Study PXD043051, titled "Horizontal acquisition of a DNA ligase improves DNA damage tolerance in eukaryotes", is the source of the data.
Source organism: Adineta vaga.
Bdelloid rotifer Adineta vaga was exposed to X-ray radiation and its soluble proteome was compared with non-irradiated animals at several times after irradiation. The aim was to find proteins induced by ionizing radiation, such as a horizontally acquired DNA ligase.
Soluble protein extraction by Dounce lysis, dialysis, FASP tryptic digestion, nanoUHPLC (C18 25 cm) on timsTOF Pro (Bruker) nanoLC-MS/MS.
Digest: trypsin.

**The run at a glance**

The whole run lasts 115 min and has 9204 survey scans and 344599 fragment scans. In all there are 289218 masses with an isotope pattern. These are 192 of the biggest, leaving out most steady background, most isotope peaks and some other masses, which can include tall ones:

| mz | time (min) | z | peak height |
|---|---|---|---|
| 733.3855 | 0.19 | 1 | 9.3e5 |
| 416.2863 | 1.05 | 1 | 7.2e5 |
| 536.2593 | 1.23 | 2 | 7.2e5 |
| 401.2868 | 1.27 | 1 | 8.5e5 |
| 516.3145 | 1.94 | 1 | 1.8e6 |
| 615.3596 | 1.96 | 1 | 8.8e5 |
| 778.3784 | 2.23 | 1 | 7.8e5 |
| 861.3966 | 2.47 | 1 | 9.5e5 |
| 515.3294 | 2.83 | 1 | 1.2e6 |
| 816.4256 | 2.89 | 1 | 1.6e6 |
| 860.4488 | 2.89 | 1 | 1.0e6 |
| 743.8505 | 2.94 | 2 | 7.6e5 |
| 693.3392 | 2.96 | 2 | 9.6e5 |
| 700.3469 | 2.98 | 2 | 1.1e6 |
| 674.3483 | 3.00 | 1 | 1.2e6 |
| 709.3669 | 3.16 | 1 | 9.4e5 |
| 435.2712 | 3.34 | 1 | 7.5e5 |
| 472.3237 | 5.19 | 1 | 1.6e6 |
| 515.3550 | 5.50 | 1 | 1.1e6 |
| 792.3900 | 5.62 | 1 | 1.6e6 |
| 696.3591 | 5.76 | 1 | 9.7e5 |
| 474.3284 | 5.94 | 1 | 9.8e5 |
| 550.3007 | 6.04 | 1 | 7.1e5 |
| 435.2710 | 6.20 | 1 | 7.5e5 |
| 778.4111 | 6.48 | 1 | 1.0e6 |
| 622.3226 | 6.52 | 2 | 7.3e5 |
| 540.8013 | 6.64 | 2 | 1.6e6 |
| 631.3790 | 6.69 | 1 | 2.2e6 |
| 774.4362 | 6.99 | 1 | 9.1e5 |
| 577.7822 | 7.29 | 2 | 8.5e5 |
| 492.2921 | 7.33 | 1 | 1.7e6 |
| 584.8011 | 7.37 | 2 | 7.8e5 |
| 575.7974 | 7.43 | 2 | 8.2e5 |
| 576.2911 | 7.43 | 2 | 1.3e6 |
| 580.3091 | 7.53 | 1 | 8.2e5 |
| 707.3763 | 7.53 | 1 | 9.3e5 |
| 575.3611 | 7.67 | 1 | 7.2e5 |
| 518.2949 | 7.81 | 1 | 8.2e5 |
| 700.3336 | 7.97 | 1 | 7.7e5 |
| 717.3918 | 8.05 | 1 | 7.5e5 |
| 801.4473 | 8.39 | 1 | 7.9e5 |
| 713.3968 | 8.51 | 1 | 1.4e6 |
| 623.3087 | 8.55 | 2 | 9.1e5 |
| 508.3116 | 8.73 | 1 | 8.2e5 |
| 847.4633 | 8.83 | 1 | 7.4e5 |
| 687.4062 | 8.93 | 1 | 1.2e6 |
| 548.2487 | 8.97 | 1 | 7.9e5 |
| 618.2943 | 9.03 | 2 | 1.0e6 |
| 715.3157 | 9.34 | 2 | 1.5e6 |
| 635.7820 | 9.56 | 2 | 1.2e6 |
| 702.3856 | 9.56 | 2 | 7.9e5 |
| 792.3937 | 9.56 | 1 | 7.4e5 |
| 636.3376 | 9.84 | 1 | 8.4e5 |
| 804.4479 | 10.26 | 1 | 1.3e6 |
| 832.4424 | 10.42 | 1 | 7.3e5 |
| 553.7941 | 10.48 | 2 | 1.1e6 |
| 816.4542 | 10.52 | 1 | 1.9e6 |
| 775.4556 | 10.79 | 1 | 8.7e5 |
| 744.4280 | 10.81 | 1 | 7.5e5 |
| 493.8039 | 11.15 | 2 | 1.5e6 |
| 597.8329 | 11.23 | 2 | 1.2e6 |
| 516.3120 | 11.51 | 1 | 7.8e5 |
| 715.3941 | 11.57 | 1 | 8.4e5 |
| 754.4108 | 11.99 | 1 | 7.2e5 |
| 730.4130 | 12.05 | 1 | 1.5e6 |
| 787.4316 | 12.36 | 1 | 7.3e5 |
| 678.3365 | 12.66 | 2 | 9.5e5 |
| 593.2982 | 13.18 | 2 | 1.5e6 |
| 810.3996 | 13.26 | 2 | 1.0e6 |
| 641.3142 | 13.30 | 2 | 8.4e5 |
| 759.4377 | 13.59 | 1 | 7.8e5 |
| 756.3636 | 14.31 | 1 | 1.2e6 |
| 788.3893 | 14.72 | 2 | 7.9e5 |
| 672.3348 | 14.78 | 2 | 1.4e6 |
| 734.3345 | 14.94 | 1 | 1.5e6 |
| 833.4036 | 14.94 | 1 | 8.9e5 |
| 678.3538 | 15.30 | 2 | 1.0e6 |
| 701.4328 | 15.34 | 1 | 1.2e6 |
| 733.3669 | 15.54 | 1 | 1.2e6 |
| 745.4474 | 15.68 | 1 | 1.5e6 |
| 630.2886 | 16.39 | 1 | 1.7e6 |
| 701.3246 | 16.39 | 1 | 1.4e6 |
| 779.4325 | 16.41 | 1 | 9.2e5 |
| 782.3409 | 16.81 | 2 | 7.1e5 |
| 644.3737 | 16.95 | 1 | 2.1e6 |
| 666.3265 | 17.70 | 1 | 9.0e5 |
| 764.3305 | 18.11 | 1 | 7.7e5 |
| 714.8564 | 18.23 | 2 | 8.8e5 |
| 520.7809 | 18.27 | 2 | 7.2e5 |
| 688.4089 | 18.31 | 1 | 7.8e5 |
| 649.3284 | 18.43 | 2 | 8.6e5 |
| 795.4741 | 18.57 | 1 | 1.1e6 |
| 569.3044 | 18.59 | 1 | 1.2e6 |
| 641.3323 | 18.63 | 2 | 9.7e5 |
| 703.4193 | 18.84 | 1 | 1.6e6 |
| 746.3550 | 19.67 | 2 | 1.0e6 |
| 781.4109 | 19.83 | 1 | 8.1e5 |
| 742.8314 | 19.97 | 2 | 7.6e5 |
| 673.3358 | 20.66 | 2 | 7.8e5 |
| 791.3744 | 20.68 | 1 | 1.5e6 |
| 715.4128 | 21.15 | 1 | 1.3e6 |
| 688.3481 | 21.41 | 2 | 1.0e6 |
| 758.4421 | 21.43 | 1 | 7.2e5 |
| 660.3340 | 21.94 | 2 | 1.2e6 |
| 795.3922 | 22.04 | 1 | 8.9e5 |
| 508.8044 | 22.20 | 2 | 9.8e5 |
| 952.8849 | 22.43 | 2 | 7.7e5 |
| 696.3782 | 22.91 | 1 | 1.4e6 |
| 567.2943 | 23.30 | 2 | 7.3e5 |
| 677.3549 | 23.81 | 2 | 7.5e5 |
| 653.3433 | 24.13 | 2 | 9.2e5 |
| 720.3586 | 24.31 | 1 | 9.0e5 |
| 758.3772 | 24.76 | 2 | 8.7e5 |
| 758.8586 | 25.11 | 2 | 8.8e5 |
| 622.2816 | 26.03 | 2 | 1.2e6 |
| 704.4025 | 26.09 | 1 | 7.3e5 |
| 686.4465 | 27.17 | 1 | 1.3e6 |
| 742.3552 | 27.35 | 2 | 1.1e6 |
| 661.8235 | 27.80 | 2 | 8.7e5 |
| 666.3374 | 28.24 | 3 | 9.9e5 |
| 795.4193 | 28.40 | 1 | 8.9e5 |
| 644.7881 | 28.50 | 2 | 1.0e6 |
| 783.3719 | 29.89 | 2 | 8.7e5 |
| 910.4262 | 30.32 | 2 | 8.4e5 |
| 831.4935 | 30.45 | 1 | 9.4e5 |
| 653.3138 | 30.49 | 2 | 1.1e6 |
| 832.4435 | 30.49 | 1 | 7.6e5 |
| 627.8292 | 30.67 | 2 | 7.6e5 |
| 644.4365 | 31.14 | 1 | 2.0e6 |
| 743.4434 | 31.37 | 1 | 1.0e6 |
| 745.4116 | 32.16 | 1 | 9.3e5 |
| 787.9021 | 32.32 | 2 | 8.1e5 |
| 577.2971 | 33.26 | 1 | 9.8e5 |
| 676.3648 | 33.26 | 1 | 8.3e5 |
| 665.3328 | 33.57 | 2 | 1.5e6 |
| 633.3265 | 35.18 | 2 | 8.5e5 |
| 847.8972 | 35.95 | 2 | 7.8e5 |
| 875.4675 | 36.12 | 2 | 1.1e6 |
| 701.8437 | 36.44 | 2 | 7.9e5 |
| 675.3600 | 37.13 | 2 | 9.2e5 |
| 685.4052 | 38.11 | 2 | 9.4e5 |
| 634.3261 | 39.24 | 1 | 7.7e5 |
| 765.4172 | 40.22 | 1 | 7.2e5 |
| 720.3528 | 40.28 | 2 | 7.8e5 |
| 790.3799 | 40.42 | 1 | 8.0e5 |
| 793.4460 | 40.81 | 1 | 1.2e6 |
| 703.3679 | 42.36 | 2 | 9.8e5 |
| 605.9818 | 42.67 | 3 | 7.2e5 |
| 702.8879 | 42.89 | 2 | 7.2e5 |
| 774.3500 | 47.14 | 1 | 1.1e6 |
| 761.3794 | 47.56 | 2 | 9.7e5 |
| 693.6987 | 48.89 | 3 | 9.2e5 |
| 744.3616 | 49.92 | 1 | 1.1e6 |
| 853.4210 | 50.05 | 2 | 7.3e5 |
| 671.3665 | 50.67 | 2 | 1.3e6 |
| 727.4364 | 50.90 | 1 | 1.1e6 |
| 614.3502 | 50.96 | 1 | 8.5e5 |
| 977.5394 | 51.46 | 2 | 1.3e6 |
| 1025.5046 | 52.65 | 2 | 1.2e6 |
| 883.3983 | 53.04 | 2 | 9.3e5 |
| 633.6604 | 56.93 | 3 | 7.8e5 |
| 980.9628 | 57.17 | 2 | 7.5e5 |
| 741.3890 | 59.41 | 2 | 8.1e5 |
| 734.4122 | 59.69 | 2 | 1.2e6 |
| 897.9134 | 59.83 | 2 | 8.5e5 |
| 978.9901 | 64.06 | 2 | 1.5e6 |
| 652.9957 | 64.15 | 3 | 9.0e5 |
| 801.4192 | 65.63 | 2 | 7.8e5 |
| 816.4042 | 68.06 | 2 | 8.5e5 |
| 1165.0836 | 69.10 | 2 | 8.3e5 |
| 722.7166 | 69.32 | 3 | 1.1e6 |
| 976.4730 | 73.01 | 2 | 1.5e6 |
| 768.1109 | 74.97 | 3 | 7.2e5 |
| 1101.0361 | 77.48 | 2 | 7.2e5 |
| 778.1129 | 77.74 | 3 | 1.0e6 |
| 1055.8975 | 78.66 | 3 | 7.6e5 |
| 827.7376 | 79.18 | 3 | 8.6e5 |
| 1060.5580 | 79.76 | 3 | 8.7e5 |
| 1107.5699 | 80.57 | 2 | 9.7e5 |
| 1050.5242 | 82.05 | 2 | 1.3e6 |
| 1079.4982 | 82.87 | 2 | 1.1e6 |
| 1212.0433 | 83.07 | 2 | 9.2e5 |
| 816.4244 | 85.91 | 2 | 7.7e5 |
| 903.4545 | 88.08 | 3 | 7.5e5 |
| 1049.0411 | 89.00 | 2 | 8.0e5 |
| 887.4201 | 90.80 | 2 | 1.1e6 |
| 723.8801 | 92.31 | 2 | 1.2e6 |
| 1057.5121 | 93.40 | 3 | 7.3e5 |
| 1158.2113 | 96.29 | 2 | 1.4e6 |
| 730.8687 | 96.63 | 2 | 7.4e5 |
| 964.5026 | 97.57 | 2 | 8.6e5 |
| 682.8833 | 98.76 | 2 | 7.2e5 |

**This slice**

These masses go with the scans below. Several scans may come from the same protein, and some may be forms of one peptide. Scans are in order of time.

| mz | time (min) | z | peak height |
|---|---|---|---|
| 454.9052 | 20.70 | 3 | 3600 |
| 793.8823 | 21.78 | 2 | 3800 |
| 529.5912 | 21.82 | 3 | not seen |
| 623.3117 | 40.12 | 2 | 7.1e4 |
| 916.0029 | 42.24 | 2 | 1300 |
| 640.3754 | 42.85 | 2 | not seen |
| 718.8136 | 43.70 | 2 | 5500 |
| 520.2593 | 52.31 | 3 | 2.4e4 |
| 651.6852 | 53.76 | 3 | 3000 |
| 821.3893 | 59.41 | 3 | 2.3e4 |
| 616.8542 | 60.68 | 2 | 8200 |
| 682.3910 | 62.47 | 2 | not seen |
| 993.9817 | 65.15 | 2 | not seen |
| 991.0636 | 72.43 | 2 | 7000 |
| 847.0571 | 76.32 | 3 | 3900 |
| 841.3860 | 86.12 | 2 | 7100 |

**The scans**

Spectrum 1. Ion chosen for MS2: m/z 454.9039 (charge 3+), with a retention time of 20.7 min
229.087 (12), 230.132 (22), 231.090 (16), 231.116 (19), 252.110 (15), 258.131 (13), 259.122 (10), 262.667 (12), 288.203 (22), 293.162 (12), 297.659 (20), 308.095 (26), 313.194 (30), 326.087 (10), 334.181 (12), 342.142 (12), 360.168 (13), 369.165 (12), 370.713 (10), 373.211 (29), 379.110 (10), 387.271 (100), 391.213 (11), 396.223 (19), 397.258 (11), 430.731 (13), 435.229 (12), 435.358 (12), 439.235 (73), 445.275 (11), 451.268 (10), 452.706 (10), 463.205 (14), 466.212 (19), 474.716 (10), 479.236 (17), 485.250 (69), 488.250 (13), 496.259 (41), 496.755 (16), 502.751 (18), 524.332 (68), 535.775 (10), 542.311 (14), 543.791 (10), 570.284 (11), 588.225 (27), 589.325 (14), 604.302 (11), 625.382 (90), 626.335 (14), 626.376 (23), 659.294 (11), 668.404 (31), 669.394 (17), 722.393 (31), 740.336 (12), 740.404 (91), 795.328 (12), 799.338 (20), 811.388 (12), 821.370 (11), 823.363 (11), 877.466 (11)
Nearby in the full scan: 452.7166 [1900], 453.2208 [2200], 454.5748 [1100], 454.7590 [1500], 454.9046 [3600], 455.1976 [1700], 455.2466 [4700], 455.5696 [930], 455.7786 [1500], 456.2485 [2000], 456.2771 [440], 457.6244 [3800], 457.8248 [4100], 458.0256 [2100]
Peaks accounted for:
288.203 → y2 +LR
387.271 → y3 +V
524.332 → y4 +H
262.667 → y4^2+
625.382 → y5 +T
313.194 → y5^2+
740.404 → y6 +D
370.713 → y6^2+
877.466 → y7 +H
439.235 → y7^2+
496.259 → y8^2+ +N
626.335 → y10^2+ +FI
722.393 → y6-H2O
543.791 → y9-H2O^2+
821.370 → b7-H2O
231.116 → a2
252.110 → int(NH)
451.268 → int(THVL)
Sequence: [-17.0265]-QFINHDTHVLR
Probability correct: 99%
Could also be: none
Source protein: EF-hand domain-containing family member C2 (EDS130_LOCUS11942, A0A814CML0, Adineta ricciae)

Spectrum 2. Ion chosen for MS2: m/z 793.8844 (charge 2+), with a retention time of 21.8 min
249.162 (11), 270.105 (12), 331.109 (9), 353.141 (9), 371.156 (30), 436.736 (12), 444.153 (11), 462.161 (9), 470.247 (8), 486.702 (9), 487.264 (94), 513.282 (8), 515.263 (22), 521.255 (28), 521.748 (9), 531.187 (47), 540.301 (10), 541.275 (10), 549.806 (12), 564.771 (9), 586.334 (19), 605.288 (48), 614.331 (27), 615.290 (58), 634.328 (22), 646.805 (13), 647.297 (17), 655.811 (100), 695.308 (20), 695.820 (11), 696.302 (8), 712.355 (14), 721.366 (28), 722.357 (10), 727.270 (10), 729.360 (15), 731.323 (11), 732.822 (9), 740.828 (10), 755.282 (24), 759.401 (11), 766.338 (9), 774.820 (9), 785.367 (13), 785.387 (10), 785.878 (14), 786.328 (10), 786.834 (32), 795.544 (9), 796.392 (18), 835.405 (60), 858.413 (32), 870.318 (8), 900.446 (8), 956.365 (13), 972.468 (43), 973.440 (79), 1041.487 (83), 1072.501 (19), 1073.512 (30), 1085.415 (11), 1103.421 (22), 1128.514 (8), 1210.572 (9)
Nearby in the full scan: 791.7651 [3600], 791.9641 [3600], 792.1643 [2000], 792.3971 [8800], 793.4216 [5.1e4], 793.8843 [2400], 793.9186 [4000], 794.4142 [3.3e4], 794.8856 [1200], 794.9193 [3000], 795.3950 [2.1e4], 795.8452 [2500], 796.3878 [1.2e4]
Peaks accounted for:
615.290 → y4
858.413 → y6 +KD
973.440 → y7 +D
1072.501 → y8 +V
605.288 → y9^2+ +H
655.811 → y10^2+ +T
712.355 → y11^2+ +L
515.263 → b4
614.331 → b5 +V
729.360 → b6 +D
646.805 → y10-H2O^2+
647.297 → y10-NH3^2+
249.162 → a2
586.334 → a5
785.367 → precursor-NH3^2+
Sequence: YLTHVDKDYYNR
Probability correct: 99%
Could also be: none
Source protein: HD domain-containing protein (EDS130_LOCUS19376, A0A814NAY5, Adineta ricciae)

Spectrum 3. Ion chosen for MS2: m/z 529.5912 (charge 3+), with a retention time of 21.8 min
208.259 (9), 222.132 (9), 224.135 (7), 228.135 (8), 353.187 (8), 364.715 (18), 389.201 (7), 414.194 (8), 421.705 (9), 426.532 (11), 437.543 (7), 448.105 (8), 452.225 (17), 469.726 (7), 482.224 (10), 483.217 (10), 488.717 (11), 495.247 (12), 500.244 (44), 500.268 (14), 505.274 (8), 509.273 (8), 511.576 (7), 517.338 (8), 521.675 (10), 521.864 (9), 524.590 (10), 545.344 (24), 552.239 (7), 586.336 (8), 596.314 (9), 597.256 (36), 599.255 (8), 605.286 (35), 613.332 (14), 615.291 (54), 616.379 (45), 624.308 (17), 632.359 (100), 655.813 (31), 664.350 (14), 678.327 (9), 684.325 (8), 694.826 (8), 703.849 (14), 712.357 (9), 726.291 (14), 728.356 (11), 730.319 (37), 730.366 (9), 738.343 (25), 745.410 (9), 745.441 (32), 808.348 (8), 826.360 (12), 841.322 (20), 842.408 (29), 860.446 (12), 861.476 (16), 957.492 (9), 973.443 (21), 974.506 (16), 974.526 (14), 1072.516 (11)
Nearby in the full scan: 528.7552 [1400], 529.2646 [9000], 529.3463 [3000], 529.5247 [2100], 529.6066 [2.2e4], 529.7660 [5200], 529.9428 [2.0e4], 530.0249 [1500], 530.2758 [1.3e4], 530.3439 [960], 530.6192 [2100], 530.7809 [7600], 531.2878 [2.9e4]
Same neutral mass as scan 2, in a different charge state and at about the same time. Recurring here: that scan's y4, y7, y8, y9^2+, y10^2+ and y11^2+.
Peaks accounted for:
452.225 → y3 +YNR
615.291 → y4 +Y
730.319 → y5 +D
973.443 → y7 +DK
1072.516 → y8 +V
605.286 → y9^2+ +H
655.813 → y10^2+ +T
437.543 → y10^3+
712.357 → y11^2+ +L
703.849 → y11-NH3^2+
Sequence: YLTHVDKDYYNR
Probability correct: 99%
Could also be: none
Source protein: HD domain-containing protein (EDS130_LOCUS19376, A0A814NAY5, Adineta ricciae)

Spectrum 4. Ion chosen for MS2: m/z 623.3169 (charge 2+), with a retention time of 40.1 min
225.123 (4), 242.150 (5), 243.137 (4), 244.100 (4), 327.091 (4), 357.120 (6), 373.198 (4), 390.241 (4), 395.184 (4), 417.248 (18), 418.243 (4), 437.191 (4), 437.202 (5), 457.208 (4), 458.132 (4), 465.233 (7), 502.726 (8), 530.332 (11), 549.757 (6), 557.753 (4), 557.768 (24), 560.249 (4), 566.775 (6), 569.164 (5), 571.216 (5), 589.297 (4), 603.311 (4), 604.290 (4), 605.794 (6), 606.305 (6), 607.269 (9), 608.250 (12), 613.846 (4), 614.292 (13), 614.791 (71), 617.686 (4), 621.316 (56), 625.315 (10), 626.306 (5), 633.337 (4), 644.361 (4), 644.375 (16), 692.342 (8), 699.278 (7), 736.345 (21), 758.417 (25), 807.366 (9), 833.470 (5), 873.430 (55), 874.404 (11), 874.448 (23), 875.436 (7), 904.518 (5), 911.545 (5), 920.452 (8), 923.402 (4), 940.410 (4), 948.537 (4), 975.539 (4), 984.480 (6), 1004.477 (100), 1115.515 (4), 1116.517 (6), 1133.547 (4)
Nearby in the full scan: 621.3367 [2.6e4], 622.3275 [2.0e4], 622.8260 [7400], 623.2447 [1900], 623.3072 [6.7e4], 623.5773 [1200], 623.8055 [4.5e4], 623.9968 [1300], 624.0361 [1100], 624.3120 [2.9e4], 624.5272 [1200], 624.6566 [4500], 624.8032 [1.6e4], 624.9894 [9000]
Peaks accounted for:
417.248 → y3 +IER
530.332 → y4 +I
644.375 → y5 +N
758.417 → y6 +N
873.430 → y7 +D
1004.477 → y8 +M
566.775 → y9^2+ +Q
242.150 → b2 +LQ
1115.515 → y9-NH3
557.768 → y9-H2O^2+
225.123 → b2-NH3
699.278 → b6-NH3
614.791 → precursor-NH3^2+
243.137 → int(IE)
457.208 → int(DNNI)
Sequence: LQMDNNIIER
Probability correct: 99%
Could also be: none
Source protein: Dynein regulatory complex subunit 3 (XAT740_LOCUS35193, A0A815MAU0, Adineta ricciae)

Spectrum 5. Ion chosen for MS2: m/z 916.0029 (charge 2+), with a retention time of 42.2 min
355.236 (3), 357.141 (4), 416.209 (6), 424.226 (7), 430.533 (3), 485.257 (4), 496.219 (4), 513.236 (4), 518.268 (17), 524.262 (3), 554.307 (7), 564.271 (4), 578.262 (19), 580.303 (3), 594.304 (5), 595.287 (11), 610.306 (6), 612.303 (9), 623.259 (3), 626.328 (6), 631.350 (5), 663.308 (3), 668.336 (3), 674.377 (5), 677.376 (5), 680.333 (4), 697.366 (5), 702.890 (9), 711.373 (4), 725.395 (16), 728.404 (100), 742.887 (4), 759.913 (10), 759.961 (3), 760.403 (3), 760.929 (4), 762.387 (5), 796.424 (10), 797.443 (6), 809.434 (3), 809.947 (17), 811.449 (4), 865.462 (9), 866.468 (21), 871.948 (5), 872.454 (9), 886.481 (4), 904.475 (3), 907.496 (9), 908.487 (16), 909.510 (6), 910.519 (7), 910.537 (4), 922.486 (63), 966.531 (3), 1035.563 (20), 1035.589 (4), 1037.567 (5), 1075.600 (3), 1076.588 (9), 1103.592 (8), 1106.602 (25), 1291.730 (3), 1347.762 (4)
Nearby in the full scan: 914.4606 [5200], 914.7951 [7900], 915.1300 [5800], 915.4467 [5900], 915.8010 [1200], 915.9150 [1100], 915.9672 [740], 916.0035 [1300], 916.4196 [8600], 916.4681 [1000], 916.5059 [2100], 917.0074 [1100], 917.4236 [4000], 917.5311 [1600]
Peaks accounted for:
518.268 → y6
631.350 → y7 +L
728.404 → y8 +P
865.462 → y9 +H
922.486 → y10 +G
1035.563 → y11 +L
1106.602 → y12 +A
1347.762 → y15 +GAI
674.377 → y15^2+
702.890 → y16^2+ +G
759.913 → y17^2+ +N
809.434 → y18^2+ +V
866.468 → y19^2+ +N
612.303 → b7
725.395 → b8 +I
796.424 → b9 +A
909.510 → b10 +L
966.531 → b11 +G
1103.592 → b12 +H
711.373 → y8-NH3
904.475 → y10-H2O
594.304 → b7-H2O
595.287 → b7-NH3
677.376 → b15-NH3^2+
1075.600 → a12
907.496 → precursor-NH3^2+
910.519 → b10 isotope
Sequence: VNVNGGAIALGHPLGASGAR
Probability correct: 99%
Could also be: none
Source protein: Uncharacterized protein (EDS130_LOCUS24041, A0A814UQS4, Adineta ricciae)

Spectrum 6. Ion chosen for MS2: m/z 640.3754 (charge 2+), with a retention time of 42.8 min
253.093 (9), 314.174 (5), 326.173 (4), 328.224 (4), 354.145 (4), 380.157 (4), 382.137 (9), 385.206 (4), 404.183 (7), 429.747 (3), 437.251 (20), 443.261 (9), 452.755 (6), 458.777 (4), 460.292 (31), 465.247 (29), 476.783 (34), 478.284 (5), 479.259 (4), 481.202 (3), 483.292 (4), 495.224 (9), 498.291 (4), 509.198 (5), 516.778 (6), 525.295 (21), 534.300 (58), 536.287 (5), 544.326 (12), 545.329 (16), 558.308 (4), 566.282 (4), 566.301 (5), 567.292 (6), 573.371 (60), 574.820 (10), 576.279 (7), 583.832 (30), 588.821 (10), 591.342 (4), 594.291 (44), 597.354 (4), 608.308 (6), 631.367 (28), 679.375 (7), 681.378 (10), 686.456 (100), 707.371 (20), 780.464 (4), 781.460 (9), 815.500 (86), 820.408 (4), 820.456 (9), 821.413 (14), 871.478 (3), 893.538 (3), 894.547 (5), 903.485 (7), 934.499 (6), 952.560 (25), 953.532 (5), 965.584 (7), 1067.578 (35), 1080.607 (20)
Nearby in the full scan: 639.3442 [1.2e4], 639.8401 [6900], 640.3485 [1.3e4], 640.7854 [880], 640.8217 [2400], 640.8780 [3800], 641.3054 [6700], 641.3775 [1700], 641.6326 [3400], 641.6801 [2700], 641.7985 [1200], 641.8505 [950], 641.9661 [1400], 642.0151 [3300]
Peaks accounted for:
460.292 → y4
573.371 → y5 +I
686.456 → y6 +I
815.500 → y7 +E
952.560 → y8 +H
476.783 → y8^2+
1067.578 → y9 +D
534.300 → y9^2+
583.832 → y10^2+ +V
465.247 → b4
594.291 → b5 +E
707.371 → b6 +I
820.456 → b7 +I
443.261 → y4-NH3
525.295 → y9-H2O^2+
574.820 → y10-H2O^2+
576.279 → b5-H2O
903.485 → b8-H2O
437.251 → a4
679.375 → a6
631.367 → precursor-H2O^2+
253.093 → int(DH)
328.224 → int(IIT)
382.137 → int(DHE)
481.202 → int(VDHE)
495.224 → int(DHEI)
Sequence: LVDHEIITLAR
Probability correct: 99%
Could also be: none
Source protein: EF-hand domain-containing family member C2 (EDS130_LOCUS11942, A0A814CML0, Adineta ricciae)
Probably mixed in: VVDALVHHFIK, 2+, precursor 639.37. Ions: b3 314.174, b4 385.206, b5 498.291, y4 544.326, b8 871.478, y7 893.538

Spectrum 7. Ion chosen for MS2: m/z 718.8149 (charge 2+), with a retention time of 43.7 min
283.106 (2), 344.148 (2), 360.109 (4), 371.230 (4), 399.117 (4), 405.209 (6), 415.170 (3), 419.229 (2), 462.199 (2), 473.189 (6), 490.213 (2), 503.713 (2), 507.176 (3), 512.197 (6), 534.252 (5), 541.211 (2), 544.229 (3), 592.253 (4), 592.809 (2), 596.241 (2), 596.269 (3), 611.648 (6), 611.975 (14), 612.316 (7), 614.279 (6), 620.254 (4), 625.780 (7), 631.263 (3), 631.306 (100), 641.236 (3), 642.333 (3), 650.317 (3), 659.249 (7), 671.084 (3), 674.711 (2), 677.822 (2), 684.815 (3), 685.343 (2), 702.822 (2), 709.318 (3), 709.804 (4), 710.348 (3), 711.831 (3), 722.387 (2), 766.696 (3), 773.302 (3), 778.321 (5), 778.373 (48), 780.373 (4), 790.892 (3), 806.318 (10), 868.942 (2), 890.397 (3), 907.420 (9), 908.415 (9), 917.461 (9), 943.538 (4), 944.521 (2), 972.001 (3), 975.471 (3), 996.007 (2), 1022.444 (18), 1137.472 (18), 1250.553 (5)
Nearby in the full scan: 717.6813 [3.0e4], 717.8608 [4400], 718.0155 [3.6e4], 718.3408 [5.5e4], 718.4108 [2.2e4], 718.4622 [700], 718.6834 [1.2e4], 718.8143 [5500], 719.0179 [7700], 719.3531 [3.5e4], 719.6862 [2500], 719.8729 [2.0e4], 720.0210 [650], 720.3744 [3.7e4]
Peaks accounted for: -
Sequence: none found

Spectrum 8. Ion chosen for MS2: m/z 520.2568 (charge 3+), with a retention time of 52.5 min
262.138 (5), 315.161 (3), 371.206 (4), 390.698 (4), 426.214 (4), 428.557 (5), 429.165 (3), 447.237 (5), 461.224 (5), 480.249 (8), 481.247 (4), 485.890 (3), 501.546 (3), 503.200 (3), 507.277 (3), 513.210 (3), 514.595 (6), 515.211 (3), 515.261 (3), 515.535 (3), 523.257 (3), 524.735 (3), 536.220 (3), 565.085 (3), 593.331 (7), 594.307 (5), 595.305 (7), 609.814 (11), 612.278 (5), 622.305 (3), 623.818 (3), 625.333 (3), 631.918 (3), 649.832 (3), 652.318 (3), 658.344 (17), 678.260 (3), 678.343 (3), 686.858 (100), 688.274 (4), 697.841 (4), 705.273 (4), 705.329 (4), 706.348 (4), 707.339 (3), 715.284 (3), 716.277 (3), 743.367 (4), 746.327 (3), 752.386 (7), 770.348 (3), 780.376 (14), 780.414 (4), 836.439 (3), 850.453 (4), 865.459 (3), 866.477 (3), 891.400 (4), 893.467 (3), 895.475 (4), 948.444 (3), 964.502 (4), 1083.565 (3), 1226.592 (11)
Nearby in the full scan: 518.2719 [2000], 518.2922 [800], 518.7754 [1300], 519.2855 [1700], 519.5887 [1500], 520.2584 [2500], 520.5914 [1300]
Peaks accounted for:
262.138 → y2 +DK
480.249 → y4 +AF
593.331 → y5 +L
850.453 → y7 +AW
609.814 → y10^2+ +DRP
658.344 → y11^2+ +P
686.858 → y12^2+ +G
612.278 → b6
780.376 → b8 +PA
649.832 → y11-NH3^2+
678.343 → y12-NH3^2+
948.444 → b9-H2O
697.841 → b13-H2O^2+
514.595 → precursor-NH3^3+
426.214 → int(GPDR)
Sequence: GEGPDRPAWLAFDK
Probability correct: 99%
Could also be: none
Source protein: EF-hand domain-containing family member C2 (EDS130_LOCUS11942, A0A814CML0, Adineta ricciae)

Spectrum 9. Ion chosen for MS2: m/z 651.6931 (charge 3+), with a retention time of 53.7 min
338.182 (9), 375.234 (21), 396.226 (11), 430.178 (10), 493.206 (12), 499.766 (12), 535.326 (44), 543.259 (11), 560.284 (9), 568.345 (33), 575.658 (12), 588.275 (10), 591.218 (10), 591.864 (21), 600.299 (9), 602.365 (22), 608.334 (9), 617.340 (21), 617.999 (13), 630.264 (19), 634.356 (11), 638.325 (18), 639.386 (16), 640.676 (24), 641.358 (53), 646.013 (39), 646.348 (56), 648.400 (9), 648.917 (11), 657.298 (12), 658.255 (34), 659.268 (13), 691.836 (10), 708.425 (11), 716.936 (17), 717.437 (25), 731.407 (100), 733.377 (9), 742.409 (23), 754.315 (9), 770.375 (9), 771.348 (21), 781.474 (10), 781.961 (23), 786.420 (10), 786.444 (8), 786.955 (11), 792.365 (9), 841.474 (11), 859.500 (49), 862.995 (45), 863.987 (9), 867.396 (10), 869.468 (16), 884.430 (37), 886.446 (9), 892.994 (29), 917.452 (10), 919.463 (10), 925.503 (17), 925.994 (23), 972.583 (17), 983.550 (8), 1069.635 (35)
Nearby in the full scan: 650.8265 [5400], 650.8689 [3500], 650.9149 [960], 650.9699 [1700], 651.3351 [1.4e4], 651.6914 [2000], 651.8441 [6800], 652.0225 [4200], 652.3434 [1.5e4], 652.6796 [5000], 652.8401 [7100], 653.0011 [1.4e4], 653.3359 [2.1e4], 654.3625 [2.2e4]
Peaks accounted for:
375.234 → y3 +ISR
602.365 → y5 +NL
731.407 → y6 +E
859.500 → y7 +K
972.583 → y8 +L
1069.635 → y9 +P
535.326 → y9^2+
591.864 → y10^2+ +L
648.400 → y11^2+ +L
716.936 → y12^2+ +H
862.995 → y14^2+ +YE
575.658 → y14^3+
658.255 → b5
771.348 → b6 +L
884.430 → b7 +L
733.377 → b12^2+
841.474 → y7-H2O
708.425 → y12-NH3^2+
754.315 → b6-NH3
867.396 → b7-NH3
630.264 → a5
646.013 → precursor-NH3^3+
543.259 → int(YEHL)
646.348 → precursor-NH3^3+ isotope
717.437 → y12^2+ isotope
Sequence: NNYEHLLPLKENLISR
Probability correct: 99%
Could also be: none
Source protein: EF-hand domain-containing family member C2 (EDS130_LOCUS11942, A0A814CML0, Adineta ricciae)

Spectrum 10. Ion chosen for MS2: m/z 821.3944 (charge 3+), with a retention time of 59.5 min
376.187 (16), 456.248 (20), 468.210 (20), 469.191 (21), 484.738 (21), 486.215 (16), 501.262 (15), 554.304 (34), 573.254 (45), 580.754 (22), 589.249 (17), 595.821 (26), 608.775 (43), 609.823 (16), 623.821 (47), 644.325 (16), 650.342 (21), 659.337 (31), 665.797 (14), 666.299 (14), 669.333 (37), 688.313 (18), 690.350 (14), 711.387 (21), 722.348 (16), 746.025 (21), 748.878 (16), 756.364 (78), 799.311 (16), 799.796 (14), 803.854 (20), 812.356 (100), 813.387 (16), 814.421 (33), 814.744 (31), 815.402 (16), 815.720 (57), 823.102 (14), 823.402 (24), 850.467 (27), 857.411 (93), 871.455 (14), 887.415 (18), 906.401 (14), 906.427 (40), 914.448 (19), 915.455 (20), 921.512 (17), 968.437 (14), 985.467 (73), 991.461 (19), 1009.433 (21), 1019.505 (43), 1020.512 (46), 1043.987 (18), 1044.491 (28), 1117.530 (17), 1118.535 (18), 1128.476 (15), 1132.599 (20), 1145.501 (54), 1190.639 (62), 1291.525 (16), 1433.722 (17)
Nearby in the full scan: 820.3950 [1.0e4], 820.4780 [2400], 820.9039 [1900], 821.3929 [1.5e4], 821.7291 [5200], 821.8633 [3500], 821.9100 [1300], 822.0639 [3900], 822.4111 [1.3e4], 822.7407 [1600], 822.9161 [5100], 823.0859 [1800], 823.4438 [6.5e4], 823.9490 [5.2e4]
Peaks accounted for:
554.304 → y4
669.333 → y5 +D
756.364 → y6 +S
857.411 → y7 +T
985.467 → y8 +Q
1145.501 → y9 +C[+57.0215]
573.254 → y9^2+
608.775 → y10^2+ +A
665.797 → y11^2+ +N
1043.987 → y18^2+
1117.530 → y19^2+ +F
376.187 → b3 +DLF
690.350 → b6 +ADK
906.427 → b8 +DT
1019.505 → b9 +I
1132.599 → b10 +L
623.821 → b11^2+ +N
659.337 → b12^2+ +A
968.437 → y8-NH3
1128.476 → y9-NH3
815.720 → precursor-NH3^3+
666.299 → y11^2+ isotope
1020.512 → b9 isotope
1044.491 → y18^2+ isotope
Sequence: DLFADKDTILNAC[+57.0215]QTSDEIHR
Probability correct: 99%
Could also be: none
Source protein: Dynein regulatory complex subunit 3 (XAT740_LOCUS35193, A0A815MAU0, Adineta ricciae)

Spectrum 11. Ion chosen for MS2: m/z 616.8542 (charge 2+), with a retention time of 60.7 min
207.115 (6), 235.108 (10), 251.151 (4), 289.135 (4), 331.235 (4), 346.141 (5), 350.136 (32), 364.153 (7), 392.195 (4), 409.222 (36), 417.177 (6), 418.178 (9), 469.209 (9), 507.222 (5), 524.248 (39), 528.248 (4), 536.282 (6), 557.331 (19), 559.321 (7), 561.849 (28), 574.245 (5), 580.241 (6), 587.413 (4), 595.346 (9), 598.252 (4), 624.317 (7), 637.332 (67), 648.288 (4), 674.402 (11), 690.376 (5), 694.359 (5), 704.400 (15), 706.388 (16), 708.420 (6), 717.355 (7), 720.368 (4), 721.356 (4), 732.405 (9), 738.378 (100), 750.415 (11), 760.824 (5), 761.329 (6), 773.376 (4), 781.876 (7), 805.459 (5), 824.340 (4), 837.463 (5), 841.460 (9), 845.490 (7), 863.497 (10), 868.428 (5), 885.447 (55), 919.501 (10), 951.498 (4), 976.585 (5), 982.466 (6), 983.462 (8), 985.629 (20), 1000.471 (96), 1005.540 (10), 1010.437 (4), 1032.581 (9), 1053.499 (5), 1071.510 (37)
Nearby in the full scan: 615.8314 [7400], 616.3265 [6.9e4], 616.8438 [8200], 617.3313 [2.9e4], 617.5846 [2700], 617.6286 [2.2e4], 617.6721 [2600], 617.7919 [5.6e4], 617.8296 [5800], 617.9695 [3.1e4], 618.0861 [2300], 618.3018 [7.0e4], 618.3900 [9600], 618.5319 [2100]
Peaks accounted for:
559.321 → y5
706.388 → y6 +F
805.459 → y7 +V
919.501 → y8 +N
1032.581 → y9 +L
841.460 → b8-H2O
Sequence: TVLNVFGQLNK
Probability correct: 80%
Could also be: none
Source protein: EF-hand domain-containing family member C2 (EDS130_LOCUS11942, A0A814CML0, Adineta ricciae), if the peptide is right

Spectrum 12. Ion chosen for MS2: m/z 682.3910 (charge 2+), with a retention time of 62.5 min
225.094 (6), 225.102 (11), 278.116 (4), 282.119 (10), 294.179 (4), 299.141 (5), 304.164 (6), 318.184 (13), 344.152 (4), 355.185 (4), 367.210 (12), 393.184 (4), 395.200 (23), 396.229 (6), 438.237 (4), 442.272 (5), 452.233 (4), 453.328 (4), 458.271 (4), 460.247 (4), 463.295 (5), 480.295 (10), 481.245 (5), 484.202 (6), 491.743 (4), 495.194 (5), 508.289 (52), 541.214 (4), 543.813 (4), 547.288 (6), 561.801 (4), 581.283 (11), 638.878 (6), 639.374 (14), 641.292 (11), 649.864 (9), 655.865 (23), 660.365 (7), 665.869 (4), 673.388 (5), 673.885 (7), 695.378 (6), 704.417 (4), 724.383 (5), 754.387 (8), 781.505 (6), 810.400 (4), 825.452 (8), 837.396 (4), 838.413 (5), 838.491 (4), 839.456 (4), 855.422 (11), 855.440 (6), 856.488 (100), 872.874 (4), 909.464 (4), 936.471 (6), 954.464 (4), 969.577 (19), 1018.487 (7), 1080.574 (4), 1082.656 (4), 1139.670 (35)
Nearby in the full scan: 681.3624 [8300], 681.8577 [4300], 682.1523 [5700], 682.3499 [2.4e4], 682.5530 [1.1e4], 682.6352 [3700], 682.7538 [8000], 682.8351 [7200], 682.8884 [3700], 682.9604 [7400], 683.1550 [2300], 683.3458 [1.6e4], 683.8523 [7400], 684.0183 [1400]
Peaks accounted for:
460.247 → y4
547.288 → y5 +S
660.365 → y6 +L
856.488 → y8 +PV
969.577 → y9 +L
1082.656 → y10 +I
1139.670 → y11 +G
638.878 → y12^2+ +H
225.102 → b2 +SH
282.119 → b3 +G
395.200 → b4 +I
508.289 → b5 +L
704.417 → b7 +PV
838.491 → y8-H2O
839.456 → y8-NH3
367.210 → a4
480.295 → a5
673.388 → precursor-H2O^2+
673.885 → precursor-NH3^2+
Sequence: SHGILPVLSLDGR
Probability correct: 90%
Could also be: SHGLLPVLSLDGR, 10%
Mass alone cannot separate the I and L versions.
Source protein: Uncharacterized protein (XAT740_LOCUS21996, A0A814VE32, Adineta ricciae)

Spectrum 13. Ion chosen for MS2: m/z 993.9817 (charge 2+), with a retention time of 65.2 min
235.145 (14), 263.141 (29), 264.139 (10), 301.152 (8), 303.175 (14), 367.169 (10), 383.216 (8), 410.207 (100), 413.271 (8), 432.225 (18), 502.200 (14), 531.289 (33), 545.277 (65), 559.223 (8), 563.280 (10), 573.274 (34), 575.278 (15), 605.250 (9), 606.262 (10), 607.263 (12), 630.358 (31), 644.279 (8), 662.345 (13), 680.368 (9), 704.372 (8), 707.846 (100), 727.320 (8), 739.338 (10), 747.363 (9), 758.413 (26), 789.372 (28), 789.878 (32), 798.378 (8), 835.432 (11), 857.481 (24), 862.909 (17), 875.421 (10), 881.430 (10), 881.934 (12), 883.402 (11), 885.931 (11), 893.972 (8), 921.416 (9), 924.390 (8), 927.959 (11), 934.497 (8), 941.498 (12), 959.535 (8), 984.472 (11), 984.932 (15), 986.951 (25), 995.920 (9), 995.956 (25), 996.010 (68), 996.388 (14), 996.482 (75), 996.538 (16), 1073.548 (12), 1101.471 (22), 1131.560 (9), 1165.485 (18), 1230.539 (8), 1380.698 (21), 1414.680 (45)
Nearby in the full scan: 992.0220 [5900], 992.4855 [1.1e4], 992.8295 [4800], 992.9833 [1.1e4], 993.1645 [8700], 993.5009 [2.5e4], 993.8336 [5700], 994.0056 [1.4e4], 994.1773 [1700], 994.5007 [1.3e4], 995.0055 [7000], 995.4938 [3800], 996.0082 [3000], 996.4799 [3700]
Peaks accounted for:
303.175 → y2 +QR
432.225 → y3 +E
531.289 → y4 +V
630.358 → y5 +V
758.413 → y6 +Q
857.481 → y7 +V
1073.548 → y9 +DT
1414.680 → y12 +PED
707.846 → y12^2+
789.372 → y13^2+ +Y
862.909 → y14^2+ +F
263.141 → b2 +VY
410.207 → b3 +F
573.274 → b4 +Y
941.498 → y8-NH3
235.145 → a2
545.277 → a4
789.878 → y13^2+ isotope
Sequence: VYFYPEDDTVQVVEQR
Probability correct: 99%
Could also be: none
Source protein: EF-hand domain-containing family member C2 (EDS130_LOCUS11942, A0A814CML0, Adineta ricciae)

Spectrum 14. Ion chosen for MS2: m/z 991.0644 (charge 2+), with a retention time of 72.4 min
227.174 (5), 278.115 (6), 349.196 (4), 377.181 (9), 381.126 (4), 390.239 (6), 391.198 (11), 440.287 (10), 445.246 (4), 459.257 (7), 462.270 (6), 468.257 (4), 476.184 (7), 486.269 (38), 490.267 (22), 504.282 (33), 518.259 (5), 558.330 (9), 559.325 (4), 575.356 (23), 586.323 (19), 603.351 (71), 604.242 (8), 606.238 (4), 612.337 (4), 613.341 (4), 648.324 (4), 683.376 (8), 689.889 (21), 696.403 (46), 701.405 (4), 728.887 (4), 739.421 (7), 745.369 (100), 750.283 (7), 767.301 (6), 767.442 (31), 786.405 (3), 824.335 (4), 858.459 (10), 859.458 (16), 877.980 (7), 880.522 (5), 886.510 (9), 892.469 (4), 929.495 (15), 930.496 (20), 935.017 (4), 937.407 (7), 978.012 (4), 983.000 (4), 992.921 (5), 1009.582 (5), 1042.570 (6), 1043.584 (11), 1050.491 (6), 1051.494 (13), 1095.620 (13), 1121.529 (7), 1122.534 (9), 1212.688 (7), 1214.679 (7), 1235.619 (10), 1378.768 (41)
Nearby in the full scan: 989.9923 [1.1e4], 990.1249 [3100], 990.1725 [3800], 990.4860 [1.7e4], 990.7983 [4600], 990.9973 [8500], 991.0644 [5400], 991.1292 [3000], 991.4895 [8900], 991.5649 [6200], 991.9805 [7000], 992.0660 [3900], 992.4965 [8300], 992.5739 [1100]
Peaks accounted for:
486.269 → y4
696.403 → y6 +PL
767.442 → y7 +A
880.522 → y8 +I
1095.620 → y10 +SQ
1378.768 → y13 +PSV
689.889 → y13^2+
739.421 → y14^2+ +V
877.980 → y16^2+ +YN
227.174 → b2 +IL
390.239 → b3 +Y
504.282 → b4 +N
603.351 → b5 +V
886.510 → b8 +PSV
1214.679 → b11 +SQI
468.257 → y4-H2O
586.323 → b5-NH3
683.376 → b6-NH3
575.356 → a5
278.115 → int(YN)
377.181 → int(YNV)
391.198 → int(LYN)
490.267 → int(LYNV)
612.337 → int(PSVSQI)
Sequence: ILYNVPSVSQIAPLPQNK
Probability correct: 99%
Could also be: none
Source protein: Uncharacterized protein (XAT740_LOCUS21996, A0A814VE32, Adineta ricciae)

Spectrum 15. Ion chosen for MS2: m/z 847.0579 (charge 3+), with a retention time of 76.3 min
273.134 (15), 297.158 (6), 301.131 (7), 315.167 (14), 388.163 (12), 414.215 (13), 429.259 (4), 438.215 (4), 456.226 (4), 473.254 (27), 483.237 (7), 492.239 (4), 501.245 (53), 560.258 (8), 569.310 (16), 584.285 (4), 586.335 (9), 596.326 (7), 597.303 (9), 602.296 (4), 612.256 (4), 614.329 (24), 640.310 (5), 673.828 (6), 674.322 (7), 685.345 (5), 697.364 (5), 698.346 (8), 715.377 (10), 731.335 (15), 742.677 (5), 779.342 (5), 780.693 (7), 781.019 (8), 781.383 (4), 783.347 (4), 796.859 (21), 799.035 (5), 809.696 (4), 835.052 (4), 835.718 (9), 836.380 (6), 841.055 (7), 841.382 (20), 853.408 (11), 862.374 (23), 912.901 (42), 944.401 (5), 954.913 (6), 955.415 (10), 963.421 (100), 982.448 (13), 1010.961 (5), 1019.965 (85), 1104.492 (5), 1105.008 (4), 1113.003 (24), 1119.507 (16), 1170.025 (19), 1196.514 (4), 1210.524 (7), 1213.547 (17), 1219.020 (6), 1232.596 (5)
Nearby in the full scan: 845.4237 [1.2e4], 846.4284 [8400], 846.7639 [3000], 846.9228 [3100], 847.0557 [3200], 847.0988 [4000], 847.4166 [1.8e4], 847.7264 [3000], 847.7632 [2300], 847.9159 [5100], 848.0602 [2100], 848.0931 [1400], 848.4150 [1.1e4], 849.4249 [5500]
Peaks accounted for:
853.408 → y6
982.448 → y7 +E
1119.507 → y8 +H
560.258 → y8^2+
1232.596 → y9 +I
673.828 → y10^2+ +N
731.335 → y11^2+ +D
796.859 → y12^2+ +M
862.374 → y13^2+ +M
912.901 → y14^2+ +T
963.421 → y15^2+ +T
1019.965 → y16^2+ +L
1213.547 → y19^2+ +ANW[+15.9949]
501.245 → b4
614.329 → b5 +L
715.377 → b6 +T
836.380 → y6-NH3
954.913 → y15-NH3^2+
1010.961 → y16-H2O^2+
483.237 → b4-H2O
596.326 → b5-H2O
597.303 → b5-NH3
697.364 → b6-H2O
698.346 → b6-NH3
473.254 → a4
586.335 → a5
841.055 → precursor-H2O^3+
841.382 → precursor-NH3^3+
388.163 → int(ANW[+15.9949])
955.415 → y15-NH3^2+ isotope
Sequence: IANW[+15.9949]LTTMMDNIHEEEEYKR
Probability correct: 98%
Could also be: none
Source protein: a variant or close relative of Dynein regulatory complex subunit 3 (XAT740_LOCUS35193, A0A815MAU0, Adineta ricciae)

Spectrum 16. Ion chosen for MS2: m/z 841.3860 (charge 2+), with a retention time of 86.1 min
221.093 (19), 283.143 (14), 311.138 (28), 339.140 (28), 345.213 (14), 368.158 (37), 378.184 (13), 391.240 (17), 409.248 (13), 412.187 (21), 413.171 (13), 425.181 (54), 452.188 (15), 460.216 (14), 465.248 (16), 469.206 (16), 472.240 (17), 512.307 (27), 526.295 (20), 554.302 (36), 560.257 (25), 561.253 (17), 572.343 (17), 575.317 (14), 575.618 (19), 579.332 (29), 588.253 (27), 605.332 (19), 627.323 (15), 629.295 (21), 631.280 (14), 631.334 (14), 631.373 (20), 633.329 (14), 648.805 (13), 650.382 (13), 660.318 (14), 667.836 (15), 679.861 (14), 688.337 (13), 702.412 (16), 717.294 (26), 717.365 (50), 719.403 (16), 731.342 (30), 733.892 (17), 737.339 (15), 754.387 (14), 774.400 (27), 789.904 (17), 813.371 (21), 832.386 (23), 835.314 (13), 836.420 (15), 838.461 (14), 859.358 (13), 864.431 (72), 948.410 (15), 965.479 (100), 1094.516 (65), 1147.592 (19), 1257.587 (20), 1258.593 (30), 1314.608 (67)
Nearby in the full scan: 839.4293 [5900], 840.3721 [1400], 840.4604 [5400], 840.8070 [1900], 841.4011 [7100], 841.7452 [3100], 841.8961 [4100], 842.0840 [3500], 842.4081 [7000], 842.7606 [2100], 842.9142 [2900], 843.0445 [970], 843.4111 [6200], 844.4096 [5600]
Peaks accounted for:
391.240 → y3 +LMK
554.302 → y4 +Y
717.365 → y5 +Y
864.431 → y6 +F
965.479 → y7 +T
1094.516 → y8 +E
1257.587 → y9 +Y
629.295 → y9^2+
1314.608 → y10 +G
731.342 → y11^2+ +F
221.093 → b2 +GY
368.158 → b3 +F
425.181 → b4 +G
588.253 → b5 +Y
717.294 → b6 +E
648.805 → y10-H2O^2+
832.386 → precursor-H2O^2+
283.143 → int(YF-CO)
311.138 → int(YF)
412.187 → int(TFY)
1258.593 → y9 isotope
Sequence: GYFGYETFYYLMK
Probability correct: 99%
Could also be: none
Source protein: a variant or close relative of EF-hand domain-containing family member C2 (EDS130_LOCUS11942, A0A814CML0, Adineta ricciae)

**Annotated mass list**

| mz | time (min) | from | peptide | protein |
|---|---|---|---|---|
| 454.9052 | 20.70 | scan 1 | [-17.0265]-QFINHDTHVLR | EF-hand domain-containing family member C2 (A0A814CML0) |
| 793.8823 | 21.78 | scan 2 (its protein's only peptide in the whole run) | YLTHVDKDYYNR | HD domain-containing protein (A0A814NAY5) (rests on one peptide) |
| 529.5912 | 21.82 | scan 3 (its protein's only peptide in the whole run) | YLTHVDKDYYNR | HD domain-containing protein (A0A814NAY5) (rests on one peptide) |
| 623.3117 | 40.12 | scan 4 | LQMDNNIIER | Dynein regulatory complex subunit 3 (A0A815MAU0) |
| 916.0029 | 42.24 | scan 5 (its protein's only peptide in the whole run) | VNVNGGAIALGHPLGASGAR | Uncharacterized protein (A0A814UQS4) (rests on one peptide) |
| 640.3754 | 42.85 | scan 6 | LVDHEIITLAR | EF-hand domain-containing family member C2 (A0A814CML0) |
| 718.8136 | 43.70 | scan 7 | unknown | - |
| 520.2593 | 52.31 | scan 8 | GEGPDRPAWLAFDK | EF-hand domain-containing family member C2 (A0A814CML0) |
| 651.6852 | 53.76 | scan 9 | NNYEHLLPLKENLISR | EF-hand domain-containing family member C2 (A0A814CML0) |
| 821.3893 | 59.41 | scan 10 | DLFADKDTILNAC[+57.0215]QTSDEIHR | Dynein regulatory complex subunit 3 (A0A815MAU0) |
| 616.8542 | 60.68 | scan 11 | TVLNVFGQLNK (uncertain) | EF-hand domain-containing family member C2 (A0A814CML0), if the peptide is right |
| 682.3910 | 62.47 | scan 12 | SHGILPVLSLDGR | Uncharacterized protein (A0A814VE32) |
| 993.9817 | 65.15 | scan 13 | VYFYPEDDTVQVVEQR | EF-hand domain-containing family member C2 (A0A814CML0) |
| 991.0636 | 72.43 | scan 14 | ILYNVPSVSQIAPLPQNK | Uncharacterized protein (A0A814VE32) |
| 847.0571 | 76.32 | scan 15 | IANW[+15.9949]LTTMMDNIHEEEEYKR | a variant or close relative of Dynein regulatory complex subunit 3 (A0A815MAU0) |
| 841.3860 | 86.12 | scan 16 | GYFGYETFYYLMK | a variant or close relative of EF-hand domain-containing family member C2 (A0A814CML0) |

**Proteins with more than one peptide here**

- Scans 1, 6, 8, 9, 13 and 16: 6 peptides of EF-hand domain-containing family member C2 (EDS130_LOCUS11942, A0A814CML0, Adineta ricciae) or of its close relatives. Scan 11 may belong here too.
- Scans 4, 10 and 15: 3 peptides of Dynein regulatory complex subunit 3 (XAT740_LOCUS35193, A0A815MAU0, Adineta ricciae) or of its close relatives.
- Scans 12 and 14: 2 peptides of Uncharacterized protein (XAT740_LOCUS21996, A0A814VE32, Adineta ricciae). These scans cover residues 29-59 of its 100 residues.